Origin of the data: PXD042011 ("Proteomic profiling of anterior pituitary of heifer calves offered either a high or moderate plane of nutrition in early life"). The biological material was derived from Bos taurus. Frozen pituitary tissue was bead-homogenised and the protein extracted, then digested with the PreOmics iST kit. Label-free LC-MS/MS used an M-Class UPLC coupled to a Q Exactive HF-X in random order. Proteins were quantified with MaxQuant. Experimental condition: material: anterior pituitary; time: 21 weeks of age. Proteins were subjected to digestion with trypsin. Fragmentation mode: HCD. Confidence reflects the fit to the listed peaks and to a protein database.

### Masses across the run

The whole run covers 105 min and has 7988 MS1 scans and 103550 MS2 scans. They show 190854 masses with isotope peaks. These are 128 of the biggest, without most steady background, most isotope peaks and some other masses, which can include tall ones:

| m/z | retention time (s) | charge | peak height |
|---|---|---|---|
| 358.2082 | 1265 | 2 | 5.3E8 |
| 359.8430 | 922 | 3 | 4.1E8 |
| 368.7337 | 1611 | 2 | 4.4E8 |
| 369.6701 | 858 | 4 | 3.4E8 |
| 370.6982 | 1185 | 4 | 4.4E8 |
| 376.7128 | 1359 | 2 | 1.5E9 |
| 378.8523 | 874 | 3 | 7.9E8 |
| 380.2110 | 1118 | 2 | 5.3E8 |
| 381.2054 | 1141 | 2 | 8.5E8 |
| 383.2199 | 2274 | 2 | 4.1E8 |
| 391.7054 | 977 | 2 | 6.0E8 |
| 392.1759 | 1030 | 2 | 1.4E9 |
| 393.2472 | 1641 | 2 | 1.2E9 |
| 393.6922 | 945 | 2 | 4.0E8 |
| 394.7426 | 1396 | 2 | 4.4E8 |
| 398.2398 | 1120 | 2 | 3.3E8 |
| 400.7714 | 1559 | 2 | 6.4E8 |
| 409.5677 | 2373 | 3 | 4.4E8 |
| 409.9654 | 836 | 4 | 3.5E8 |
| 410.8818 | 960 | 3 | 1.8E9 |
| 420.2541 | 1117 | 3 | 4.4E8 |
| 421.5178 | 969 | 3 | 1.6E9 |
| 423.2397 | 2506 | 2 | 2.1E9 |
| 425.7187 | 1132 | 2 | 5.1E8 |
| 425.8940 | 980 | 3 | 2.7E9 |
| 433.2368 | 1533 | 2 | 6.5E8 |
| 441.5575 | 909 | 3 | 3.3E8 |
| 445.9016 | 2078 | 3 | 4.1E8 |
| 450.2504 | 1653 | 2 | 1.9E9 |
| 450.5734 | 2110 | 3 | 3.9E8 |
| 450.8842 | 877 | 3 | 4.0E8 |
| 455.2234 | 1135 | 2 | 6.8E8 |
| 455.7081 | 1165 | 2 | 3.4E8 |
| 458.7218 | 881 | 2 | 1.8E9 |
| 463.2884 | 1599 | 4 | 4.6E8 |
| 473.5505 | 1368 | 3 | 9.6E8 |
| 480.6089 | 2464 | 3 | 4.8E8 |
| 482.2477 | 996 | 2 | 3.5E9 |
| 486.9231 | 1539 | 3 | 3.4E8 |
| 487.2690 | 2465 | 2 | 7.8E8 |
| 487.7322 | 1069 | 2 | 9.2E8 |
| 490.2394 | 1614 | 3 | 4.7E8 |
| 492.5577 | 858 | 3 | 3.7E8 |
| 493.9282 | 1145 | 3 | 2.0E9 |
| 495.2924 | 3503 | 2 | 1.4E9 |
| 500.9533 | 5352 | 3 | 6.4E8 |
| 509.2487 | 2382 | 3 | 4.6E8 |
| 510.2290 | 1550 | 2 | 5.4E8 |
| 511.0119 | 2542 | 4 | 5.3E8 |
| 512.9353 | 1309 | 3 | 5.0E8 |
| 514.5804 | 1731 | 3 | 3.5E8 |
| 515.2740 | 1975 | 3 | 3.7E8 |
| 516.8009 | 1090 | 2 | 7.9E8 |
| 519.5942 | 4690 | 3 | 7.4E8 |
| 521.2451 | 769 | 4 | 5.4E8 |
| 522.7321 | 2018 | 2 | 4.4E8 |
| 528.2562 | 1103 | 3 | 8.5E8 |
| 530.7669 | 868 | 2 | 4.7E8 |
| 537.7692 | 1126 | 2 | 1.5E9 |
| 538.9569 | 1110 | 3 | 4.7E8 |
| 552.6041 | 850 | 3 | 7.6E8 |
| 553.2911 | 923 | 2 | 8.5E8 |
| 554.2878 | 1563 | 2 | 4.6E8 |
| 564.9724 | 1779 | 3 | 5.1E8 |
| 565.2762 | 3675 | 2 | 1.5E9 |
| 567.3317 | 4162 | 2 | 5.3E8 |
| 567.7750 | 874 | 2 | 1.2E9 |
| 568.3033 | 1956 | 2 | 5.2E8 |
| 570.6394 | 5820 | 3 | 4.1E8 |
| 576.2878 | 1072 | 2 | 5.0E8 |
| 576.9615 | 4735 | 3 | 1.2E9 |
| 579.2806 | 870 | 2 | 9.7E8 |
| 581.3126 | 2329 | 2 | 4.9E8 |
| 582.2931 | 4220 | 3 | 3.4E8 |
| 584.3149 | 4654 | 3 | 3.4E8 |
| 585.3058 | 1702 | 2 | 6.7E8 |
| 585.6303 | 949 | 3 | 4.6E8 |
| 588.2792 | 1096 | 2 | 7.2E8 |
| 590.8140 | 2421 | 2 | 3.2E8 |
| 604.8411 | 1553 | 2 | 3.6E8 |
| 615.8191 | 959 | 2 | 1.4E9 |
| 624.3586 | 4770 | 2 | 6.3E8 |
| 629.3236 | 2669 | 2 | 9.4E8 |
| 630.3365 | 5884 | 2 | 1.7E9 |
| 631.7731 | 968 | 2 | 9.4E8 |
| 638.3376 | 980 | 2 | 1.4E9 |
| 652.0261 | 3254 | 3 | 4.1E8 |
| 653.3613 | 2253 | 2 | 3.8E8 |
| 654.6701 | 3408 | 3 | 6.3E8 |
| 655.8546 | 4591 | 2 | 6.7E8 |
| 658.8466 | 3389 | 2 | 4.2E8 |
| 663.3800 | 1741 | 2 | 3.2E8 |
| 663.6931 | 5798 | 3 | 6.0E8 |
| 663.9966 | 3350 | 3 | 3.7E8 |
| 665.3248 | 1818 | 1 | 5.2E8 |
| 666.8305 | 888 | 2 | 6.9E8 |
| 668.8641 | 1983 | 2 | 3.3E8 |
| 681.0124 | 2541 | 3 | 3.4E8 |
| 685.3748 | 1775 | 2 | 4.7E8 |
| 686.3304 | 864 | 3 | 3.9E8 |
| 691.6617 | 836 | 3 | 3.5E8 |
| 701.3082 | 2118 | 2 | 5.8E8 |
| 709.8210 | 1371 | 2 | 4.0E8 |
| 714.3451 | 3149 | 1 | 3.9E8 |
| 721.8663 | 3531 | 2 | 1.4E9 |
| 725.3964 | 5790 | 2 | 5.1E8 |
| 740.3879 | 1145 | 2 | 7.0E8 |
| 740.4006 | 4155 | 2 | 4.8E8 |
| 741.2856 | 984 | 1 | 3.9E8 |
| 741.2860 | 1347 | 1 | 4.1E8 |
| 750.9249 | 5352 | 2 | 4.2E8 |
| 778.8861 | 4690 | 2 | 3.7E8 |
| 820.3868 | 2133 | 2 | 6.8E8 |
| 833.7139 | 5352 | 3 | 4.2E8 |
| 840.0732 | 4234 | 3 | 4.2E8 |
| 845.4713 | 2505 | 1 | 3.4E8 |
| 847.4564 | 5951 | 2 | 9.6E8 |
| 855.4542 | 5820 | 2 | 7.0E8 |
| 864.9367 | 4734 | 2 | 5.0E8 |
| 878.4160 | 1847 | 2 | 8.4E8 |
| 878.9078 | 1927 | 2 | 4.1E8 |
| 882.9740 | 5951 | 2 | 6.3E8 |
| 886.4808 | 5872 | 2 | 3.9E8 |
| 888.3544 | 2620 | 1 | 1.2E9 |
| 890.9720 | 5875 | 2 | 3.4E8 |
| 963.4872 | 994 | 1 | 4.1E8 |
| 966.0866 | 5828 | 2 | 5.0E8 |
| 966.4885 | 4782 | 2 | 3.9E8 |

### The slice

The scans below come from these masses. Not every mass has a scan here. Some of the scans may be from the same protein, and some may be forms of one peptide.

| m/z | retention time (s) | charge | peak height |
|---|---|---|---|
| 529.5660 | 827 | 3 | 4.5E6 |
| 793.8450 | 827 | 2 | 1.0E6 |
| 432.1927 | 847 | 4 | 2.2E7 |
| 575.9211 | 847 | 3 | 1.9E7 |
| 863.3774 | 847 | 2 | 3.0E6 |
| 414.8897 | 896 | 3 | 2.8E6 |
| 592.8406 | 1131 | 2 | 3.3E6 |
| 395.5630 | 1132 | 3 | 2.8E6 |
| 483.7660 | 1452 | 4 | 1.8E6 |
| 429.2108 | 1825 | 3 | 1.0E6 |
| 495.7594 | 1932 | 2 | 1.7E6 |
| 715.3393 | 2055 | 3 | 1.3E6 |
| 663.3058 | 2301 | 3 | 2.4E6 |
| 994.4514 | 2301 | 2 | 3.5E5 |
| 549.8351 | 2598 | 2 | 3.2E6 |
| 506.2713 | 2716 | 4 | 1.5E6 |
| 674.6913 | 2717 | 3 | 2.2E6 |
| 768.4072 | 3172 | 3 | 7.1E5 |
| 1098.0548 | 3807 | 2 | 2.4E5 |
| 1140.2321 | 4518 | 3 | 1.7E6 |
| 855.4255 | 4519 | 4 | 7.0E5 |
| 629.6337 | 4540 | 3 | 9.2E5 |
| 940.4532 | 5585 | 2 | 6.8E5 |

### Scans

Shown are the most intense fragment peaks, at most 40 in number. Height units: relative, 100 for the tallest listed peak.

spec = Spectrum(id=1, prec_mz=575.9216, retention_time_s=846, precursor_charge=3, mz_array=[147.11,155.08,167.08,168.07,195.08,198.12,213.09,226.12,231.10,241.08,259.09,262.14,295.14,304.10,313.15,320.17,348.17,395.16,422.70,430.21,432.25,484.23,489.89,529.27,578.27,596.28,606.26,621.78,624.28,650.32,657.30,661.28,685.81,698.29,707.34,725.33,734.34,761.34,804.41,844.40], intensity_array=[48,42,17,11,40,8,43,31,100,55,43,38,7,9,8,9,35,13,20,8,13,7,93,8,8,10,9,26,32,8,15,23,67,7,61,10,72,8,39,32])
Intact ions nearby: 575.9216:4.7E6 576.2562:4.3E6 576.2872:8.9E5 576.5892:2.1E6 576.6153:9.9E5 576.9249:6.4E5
Peak assignments: 147.11: y1 +K | 262.14: y2 +D | 432.25: y4 +GL | 650.32: y6 +SM | 707.34: y7 +G | 844.40: y8 +H | 422.70: y8 2+ | 578.27: y11 2+ +SSH | 621.78: y12 2+ +S | 657.30: y13 2+ +A | 685.81: y14 2+ +G | 734.34: y15 2+ +P | 489.89: y15 3+ | 259.09: b2 +EE | 725.33: y15-H2O 2+ | 241.08: b2-H2O | 395.16: b4-H2O | 231.10: a2 | 155.08: int(PG) | 226.12: int(PGA) | 313.15: int(PGAS)
Hits:
#1 EEPGASSSHHGSMGLDK: 0.99
Protein: Multiple coagulation factor deficiency 2, ER cargo receptor complex subunit (MCFD2, A0A3Q1MFL2)

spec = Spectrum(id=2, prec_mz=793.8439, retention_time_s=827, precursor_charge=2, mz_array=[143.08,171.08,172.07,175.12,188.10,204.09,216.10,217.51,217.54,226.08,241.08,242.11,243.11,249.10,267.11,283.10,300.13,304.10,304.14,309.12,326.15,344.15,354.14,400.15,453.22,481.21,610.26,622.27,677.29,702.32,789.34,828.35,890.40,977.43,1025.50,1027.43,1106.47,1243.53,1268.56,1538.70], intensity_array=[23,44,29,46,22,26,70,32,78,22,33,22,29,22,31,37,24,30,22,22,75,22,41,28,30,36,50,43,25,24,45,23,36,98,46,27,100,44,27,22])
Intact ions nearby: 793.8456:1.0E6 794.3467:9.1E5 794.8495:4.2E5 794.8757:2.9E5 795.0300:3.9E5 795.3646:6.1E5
Peak assignments: 175.12: y1 +R | 702.32: y5 | 789.34: y6 +S | 890.40: y7 +T | 977.43: y8 +S | 1106.47: y9 +E | 1243.53: y10 +H | 622.27: y10 2+ | 216.10: b2 +SQ | 344.15: b3 +Q | 481.21: b4 +H | 610.26: b5 +E | 677.29: y11-H2O 2+ | 326.15: b3-H2O | 188.10: a2 | 453.22: a4 | 249.10: int(HE-H2O) | 267.11: int(HE) | 354.14: int(HES)
Hits:
#1 SQQHESTSSYNYR: 0.99
Protein: Inositol 1,4,5-trisphosphate-gated calcium channel ITPR1 (ITPR1, Q9TU34)

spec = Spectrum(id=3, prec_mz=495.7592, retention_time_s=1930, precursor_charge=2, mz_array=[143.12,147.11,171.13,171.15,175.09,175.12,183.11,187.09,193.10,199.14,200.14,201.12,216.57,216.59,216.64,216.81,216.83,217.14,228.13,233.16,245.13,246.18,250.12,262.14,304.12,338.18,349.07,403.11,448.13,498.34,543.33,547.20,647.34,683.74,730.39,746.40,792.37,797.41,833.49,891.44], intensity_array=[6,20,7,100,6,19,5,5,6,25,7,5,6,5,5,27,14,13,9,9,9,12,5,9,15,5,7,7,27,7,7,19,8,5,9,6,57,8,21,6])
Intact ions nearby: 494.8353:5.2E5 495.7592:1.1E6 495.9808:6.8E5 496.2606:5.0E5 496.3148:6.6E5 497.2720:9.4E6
Peak assignments: 147.11: y1 +K | 792.37: y8 | 891.44: y9 +V | 199.14: b2 +VV | 171.15: a2
Hits:
#1 VVGVSDGETK: 0.90
Protein: 5'-3' exoribonuclease 1 (XRN1, A0AAA9SJZ2)

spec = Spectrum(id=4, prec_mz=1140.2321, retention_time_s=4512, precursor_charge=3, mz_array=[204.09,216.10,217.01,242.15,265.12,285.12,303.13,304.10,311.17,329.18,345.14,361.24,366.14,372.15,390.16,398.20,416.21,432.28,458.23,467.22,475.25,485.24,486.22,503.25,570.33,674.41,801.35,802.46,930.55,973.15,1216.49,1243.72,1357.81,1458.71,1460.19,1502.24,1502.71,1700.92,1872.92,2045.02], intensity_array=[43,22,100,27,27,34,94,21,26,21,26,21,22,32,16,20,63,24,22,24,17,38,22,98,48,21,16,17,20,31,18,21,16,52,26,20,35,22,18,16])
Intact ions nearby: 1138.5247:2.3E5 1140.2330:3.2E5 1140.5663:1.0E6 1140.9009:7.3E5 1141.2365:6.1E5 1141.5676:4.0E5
Peak assignments: 361.24: y3 +TLK | 432.28: y4 +A | 674.41: y6 +EL | 802.46: y7 +Q | 930.55: y8 +K | 1243.72: y11 +AEL | 1700.92: y15 | 1458.71: y28 2+ | 1502.24: y29 2+ +S | 303.13: b3 +SSQ | 416.21: b4 +L | 503.25: b5 +S | 285.12: b3-H2O | 398.20: b4-H2O | 485.24: b5-H2O | 486.22: b5-NH3 | 216.10: int(SQ) | 242.15: int(QL) | 311.17: int(SQL-H2O) | 329.18: int(SQL) | 345.14: int(TNE) | 372.15: int(NEQ) | 458.23: int(SEQI)
Hits:
#1 SSQLSPGTNEQSSATAGDSEQIAELKQELATLK: 0.90
Protein: General vesicular transport factor p115 (USO1, P41541)

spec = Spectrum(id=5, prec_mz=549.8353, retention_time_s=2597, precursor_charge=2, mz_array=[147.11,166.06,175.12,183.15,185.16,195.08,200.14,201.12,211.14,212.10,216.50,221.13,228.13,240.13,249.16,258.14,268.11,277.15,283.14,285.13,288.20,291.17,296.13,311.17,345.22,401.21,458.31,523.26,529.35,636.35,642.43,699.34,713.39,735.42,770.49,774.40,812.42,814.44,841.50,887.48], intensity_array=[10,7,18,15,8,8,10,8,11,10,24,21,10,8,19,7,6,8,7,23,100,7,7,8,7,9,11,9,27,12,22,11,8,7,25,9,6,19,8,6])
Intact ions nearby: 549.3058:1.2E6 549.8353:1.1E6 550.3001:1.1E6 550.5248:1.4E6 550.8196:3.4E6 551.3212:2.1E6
Peak assignments: 175.12: y1 +R | 345.22: y3 +VA | 458.31: y4 +L | 529.35: y5 +A | 642.43: y6 +L | 770.49: y7 +Q | 258.14: b3 +VGT | 240.13: b3-H2O | 311.17: b4-H2O
Hits:
#1 VGTAQLALVAR: 0.99
Protein: Translation initiation factor eIF2B subunit delta (EIF2B4, Q3T058)

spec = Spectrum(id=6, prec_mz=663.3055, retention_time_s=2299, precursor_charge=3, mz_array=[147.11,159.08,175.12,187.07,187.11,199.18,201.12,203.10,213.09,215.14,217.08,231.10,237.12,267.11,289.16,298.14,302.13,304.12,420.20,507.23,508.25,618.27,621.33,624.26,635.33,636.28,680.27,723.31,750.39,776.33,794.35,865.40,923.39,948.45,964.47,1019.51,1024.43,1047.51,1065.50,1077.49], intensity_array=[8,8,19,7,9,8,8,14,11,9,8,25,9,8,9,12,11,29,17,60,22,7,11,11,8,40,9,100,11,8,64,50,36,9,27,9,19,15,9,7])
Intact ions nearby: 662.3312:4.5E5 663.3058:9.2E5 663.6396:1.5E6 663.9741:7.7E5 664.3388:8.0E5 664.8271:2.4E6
Peak assignments: 175.12: y1 +R | 289.16: y2 +N | 420.20: y3 +M | 507.23: y4 +S | 636.28: y5 +E | 723.31: y6 +S | 794.35: y7 +A | 923.39: y8 +E | 1024.43: y9 +T | 508.25: b4 | 621.33: b5 +L | 750.39: b6 +E | 865.40: b7 +D | 964.47: b8 +V | 618.27: y5-H2O | 776.33: y7-H2O | 1047.51: b9-H2O | 159.08: int(AS) | 201.12: int(VT) | 203.10: int(TE-CO) | 213.09: int(TE-H2O) | 217.08: int(SE) | 231.10: int(TE) | 267.11: int(HE) | 302.13: int(TEA)
Hits:
#1 LQHELEDVTEASESMNR: 0.99
Protein: Myosin heavy chain 14 (MYH14, A0AAA9S4Q7)

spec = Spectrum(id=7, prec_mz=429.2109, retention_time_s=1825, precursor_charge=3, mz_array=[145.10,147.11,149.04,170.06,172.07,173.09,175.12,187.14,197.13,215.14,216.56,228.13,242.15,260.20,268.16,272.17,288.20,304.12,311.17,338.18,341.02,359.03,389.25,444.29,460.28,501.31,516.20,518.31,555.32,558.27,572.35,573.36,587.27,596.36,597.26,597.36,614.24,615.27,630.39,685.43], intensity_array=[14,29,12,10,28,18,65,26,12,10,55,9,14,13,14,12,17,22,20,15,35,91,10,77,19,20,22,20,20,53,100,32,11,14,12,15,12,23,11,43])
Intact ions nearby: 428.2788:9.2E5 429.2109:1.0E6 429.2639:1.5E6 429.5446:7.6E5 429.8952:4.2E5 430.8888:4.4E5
Peak assignments: 175.12: y1 +R | 338.18: y2 +Y | 558.27: y4 +GY | 516.20: b4 | 615.27: b5 +V | 597.26: b5-H2O | 587.27: a5
Hits:
#1 EDRDVLGYYR: 0.99
Protein: Inositol 1,4,5-trisphosphate-gated calcium channel ITPR1 (ITPR1, Q9TU34)

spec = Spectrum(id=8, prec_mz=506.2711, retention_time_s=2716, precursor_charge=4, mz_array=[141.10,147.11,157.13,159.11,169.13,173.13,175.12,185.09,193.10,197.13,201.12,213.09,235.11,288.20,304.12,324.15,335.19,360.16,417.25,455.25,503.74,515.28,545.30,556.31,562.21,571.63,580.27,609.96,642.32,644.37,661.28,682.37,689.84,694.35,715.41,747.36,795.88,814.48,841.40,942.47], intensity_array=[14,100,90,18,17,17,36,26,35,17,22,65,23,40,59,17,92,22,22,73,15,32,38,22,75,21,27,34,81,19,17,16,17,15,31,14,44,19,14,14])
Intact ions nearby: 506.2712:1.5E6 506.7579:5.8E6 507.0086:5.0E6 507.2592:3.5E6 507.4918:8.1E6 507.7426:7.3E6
Peak assignments: 175.12: y1 +R | 288.20: y2 +L | 417.25: y3 +E | 545.30: y4 +Q | 644.37: y5 +V | 715.41: y6 +A | 814.48: y7 +V | 689.84: b12 2+ | 157.13: a2
Hits:
#1 ALEEETRIHEVAVQELR: 0.90
Protein: Myosin heavy chain 14 (MYH14, A0AAA9S4Q7)

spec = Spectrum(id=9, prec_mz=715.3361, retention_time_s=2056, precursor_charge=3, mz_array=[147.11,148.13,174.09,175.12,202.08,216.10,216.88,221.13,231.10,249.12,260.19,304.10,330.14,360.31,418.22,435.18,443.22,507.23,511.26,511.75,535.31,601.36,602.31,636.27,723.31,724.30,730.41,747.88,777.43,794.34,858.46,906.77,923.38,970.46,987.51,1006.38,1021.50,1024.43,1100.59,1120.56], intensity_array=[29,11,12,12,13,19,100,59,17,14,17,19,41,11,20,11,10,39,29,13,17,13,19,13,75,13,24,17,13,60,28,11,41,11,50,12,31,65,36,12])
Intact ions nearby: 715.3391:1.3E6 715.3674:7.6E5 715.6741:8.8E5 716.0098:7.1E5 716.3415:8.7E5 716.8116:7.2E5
Relative to scan 6, this peptide measures about 156.09 Da heavier. The peaks in common include that scan's y1, y4, y5, y6, y7, y8 and y9. Moved by the same mass: that scan's b5 to 777.43 (b6 here), b7 to 1021.50 (b8 here), b8 to 1120.56 (b9 here).
Peak assignments: 175.12: y1 +R | 507.23: y4 +SMN | 636.27: y5 +E | 723.31: y6 +S | 794.34: y7 +A | 923.38: y8 +E | 1024.43: y9 +T | 535.31: b4 | 777.43: b6 +EL | 1021.50: b8 +ED | 511.26: b8 2+ | 1120.56: b9 +V | 602.31: b10-H2O 2+ | 231.10: int(TE)
Hits:
#1 RLQHELEDVTEASESMNR: 0.99
Protein: Myosin heavy chain 14 (MYH14, A0AAA9S4Q7)
Probable second peptide in the scan: NSQLEQENNLLK (2+), giving 147.11: y1 | 202.08: b2 | 260.19: y2 | 330.14: b3 | 443.22: b4 | 601.36: y5 | 730.41: y6 | 858.46: y7 | 987.51: y8 | 1100.59: y9

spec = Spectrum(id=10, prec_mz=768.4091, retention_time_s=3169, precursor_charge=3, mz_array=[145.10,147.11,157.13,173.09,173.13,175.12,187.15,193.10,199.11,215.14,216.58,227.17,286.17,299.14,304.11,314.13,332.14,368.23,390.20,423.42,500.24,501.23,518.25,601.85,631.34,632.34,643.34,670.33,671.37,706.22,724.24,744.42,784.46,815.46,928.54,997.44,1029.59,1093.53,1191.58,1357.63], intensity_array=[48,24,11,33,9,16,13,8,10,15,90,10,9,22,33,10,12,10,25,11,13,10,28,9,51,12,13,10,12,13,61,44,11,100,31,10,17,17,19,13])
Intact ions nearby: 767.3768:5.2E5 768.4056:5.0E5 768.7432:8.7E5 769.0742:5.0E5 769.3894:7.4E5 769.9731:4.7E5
Peak assignments: 147.11: y1 +K | 390.20: y3 +NE | 518.25: y4 +Q | 631.34: y5 +L | 744.42: y6 +I | 815.46: y7 +A | 928.54: y8 +I | 1029.59: y9 +T | 173.09: b2 +TA | 286.17: b3 +I | 671.37: b6 +KEQ | 784.46: b7 +L | 500.24: y4-H2O | 501.23: y4-NH3 | 145.10: a2 | 187.15: int(TI-CO) | 215.14: int(TI) | 227.17: int(IL)
Hits:
#1 TAIKEQLDSSNSTIAILQNEK: 0.99
Protein: General vesicular transport factor p115 (USO1, P41541)

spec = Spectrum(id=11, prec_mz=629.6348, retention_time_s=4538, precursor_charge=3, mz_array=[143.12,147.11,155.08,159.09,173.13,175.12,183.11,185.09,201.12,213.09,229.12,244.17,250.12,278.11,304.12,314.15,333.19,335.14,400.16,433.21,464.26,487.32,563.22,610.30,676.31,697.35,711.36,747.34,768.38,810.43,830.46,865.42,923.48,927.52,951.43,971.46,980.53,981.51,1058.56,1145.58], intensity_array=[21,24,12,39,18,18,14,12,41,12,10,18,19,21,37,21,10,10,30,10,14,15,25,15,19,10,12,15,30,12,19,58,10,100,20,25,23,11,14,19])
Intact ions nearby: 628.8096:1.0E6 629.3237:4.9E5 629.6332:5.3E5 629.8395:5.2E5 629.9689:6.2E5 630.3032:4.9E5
Peak assignments: 147.11: y1 +K | 333.19: y2 +W | 610.30: y4 +YN | 711.36: y5 +T | 865.42: y7 +PG | 433.21: y7 2+ | 400.16: b3 +DFH | 563.22: b4 +Y | 676.31: b5 +I | 747.34: b6 +A | 951.43: b8 +FG | 159.09: Imm-W
Hits:
#1 DFHYIAFGAPGTYNWK: 0.99
Protein: Integrin alpha-6 (ITGA6, E1BFQ6)

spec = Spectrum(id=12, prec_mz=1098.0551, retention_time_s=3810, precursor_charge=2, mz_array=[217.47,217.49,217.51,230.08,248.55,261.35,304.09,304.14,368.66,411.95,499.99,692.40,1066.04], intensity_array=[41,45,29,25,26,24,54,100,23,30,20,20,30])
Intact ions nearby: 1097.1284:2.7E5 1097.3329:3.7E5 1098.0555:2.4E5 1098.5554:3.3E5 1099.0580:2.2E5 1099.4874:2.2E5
Peak assignments: 692.40: y5
Hits:
#1 LTQIETGENVTGMELEFKR: 0.60
Protein: Receptor-type tyrosine-protein phosphatase delta (PTPRD, A0A3Q1LUB1), if the peptide is right

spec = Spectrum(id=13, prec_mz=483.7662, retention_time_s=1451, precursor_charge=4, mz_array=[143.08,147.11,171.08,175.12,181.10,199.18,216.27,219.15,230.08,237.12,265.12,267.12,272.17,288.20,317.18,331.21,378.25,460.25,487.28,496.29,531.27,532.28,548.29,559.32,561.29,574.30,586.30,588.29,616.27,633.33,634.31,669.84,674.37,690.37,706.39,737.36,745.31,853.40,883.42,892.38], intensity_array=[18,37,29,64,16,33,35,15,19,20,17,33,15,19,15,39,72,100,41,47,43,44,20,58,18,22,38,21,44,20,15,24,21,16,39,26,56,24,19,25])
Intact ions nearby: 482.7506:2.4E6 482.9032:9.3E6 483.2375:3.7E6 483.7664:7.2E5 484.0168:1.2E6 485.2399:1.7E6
Peak assignments: 175.12: y1 +R | 378.25: y6 2+ | 496.29: b4 | 317.18: b5 2+ +H
Hits:
#1 RLPEHSQVDDPTLLRR: 0.90
Protein: Translation initiation factor eIF2B subunit delta (EIF2B4, Q3T058)

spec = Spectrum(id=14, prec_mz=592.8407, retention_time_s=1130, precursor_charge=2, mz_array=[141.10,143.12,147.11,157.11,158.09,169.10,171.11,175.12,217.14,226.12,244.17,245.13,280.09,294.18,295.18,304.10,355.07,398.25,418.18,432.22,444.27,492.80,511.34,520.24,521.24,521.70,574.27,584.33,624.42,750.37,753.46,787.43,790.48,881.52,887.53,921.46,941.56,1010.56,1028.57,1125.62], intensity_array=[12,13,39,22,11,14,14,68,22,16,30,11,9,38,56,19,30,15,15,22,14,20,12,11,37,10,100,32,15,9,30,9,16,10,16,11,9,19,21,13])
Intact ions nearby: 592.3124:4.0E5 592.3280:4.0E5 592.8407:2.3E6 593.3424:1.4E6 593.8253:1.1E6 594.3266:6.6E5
Peak assignments: 175.12: y1 +R | 432.22: y3 +QE | 787.43: y6 +LLE | 1028.57: y9 +AAV | 398.25: b4 | 511.34: b5 +L | 624.42: b6 +L | 753.46: b7 +E | 881.52: b8 +Q | 1010.56: b9 +E | 157.11: y1-H2O | 158.09: y1-NH3 | 584.33: precursor-NH3 2+
Hits:
#1 RAAVLLEQER: 0.99
Protein: Splicing factor 3b subunit 2 (SF3B2, F1MC31)

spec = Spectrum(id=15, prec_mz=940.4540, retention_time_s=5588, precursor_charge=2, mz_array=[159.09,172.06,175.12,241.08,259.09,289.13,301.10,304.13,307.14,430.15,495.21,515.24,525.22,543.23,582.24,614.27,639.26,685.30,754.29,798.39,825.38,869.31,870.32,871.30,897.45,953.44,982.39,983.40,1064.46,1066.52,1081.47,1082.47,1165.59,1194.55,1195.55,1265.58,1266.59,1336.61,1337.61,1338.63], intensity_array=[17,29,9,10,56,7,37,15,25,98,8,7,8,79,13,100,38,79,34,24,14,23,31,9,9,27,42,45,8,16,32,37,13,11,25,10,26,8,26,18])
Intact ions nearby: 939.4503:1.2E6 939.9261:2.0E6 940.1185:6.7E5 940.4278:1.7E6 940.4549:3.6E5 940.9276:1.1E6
Peak assignments: 175.12: y1 +R | 825.38: y6 | 953.44: y8 +GA | 1066.52: y9 +I | 1165.59: y10 +V | 159.09: Imm-W
Hits:
#1 DGWQDIVIGAPQYFDR: 0.90
Protein: Integrin alpha-6 (ITGA6, E1BFQ6)

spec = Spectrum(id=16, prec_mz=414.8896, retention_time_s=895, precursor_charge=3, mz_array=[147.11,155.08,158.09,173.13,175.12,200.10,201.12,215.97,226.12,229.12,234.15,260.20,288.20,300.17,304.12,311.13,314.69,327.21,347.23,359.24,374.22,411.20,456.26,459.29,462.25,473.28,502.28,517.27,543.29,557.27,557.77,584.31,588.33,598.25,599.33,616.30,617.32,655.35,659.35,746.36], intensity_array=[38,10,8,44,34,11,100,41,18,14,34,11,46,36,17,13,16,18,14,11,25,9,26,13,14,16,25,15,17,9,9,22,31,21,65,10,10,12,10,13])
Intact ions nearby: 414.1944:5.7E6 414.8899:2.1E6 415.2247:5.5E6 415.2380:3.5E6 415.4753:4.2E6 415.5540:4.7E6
Peak assignments: 175.12: y1 +R | 288.20: y2 +L | 517.27: y4 +ND | 659.35: y6 +AA | 327.21: b3 +RVA | 456.26: b4 +E | 584.31: b5 +Q | 655.35: b6 +A | 158.09: y1-NH3
Hits:
#1 RVAEQAANDLR: 0.99
Protein: Myosin heavy chain 14 (MYH14, A0AAA9S4Q7)

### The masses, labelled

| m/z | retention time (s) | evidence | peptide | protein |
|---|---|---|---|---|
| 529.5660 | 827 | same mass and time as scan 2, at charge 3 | SQQHESTSSYNYR | ITPR1 |
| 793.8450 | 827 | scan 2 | SQQHESTSSYNYR | ITPR1 |
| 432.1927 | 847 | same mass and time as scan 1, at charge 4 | EEPGASSSHHGSMGLDK | MCFD2 |
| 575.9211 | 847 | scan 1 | EEPGASSSHHGSMGLDK | MCFD2 |
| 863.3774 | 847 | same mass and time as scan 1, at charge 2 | EEPGASSSHHGSMGLDK | MCFD2 |
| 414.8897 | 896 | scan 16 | RVAEQAANDLR | MYH14 |
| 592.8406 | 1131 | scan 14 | RAAVLLEQER | SF3B2 |
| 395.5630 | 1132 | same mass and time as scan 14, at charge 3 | RAAVLLEQER | SF3B2 |
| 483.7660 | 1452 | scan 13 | RLPEHSQVDDPTLLRR | EIF2B4 |
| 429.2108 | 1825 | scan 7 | EDRDVLGYYR | ITPR1 |
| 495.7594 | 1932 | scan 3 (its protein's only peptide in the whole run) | VVGVSDGETK | XRN1 (rests on one peptide) |
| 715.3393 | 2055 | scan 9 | RLQHELEDVTEASESMNR | MYH14 |
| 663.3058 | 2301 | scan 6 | LQHELEDVTEASESMNR | MYH14 |
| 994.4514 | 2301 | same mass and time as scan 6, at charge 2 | LQHELEDVTEASESMNR | MYH14 |
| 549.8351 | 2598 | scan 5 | VGTAQLALVAR | EIF2B4 |
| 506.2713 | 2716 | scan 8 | ALEEETRIHEVAVQELR | MYH14 |
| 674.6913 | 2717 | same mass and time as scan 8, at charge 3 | ALEEETRIHEVAVQELR | MYH14 |
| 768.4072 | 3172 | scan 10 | TAIKEQLDSSNSTIAILQNEK | USO1 |
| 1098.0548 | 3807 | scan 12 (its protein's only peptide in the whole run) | LTQIETGENVTGMELEFKR (uncertain) | PTPRD, if the peptide is right (rests on one peptide) |
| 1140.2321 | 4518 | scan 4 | SSQLSPGTNEQSSATAGDSEQIAELKQELATLK | USO1 |
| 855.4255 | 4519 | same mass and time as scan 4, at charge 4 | SSQLSPGTNEQSSATAGDSEQIAELKQELATLK | USO1 |
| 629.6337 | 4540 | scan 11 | DFHYIAFGAPGTYNWK | ITGA6 |
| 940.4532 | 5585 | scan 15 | DGWQDIVIGAPQYFDR | ITGA6 |

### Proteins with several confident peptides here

- Scans 2 and 7: 2 peptides of Inositol 1,4,5-trisphosphate-gated calcium channel ITPR1 (ITPR1, Q9TU34). These scans cover residues 725-734 and 1162-1174 of its 2709 residues.
- Scans 4 and 10: 2 peptides of General vesicular transport factor p115 (USO1, P41541). These scans cover residues 765-797 and 871-891 of its 961 residues.
- Scans 5 and 13: 2 peptides of Translation initiation factor eIF2B subunit delta (EIF2B4, Q3T058). These scans cover residues 143-158 and 419-429 of its 524 residues.
- Scans 6, 8, 9 and 16: 4 peptides of Myosin heavy chain 14 (MYH14, A0AAA9S4Q7). These scans cover residues 1294-1310, 1647-1657 and 2014-2031 of its 2093 residues.
- Scans 11 and 15: 2 peptides of Integrin alpha-6 (ITGA6, E1BFQ6). These scans cover residues 199-214 and 367-382 of its 1130 residues.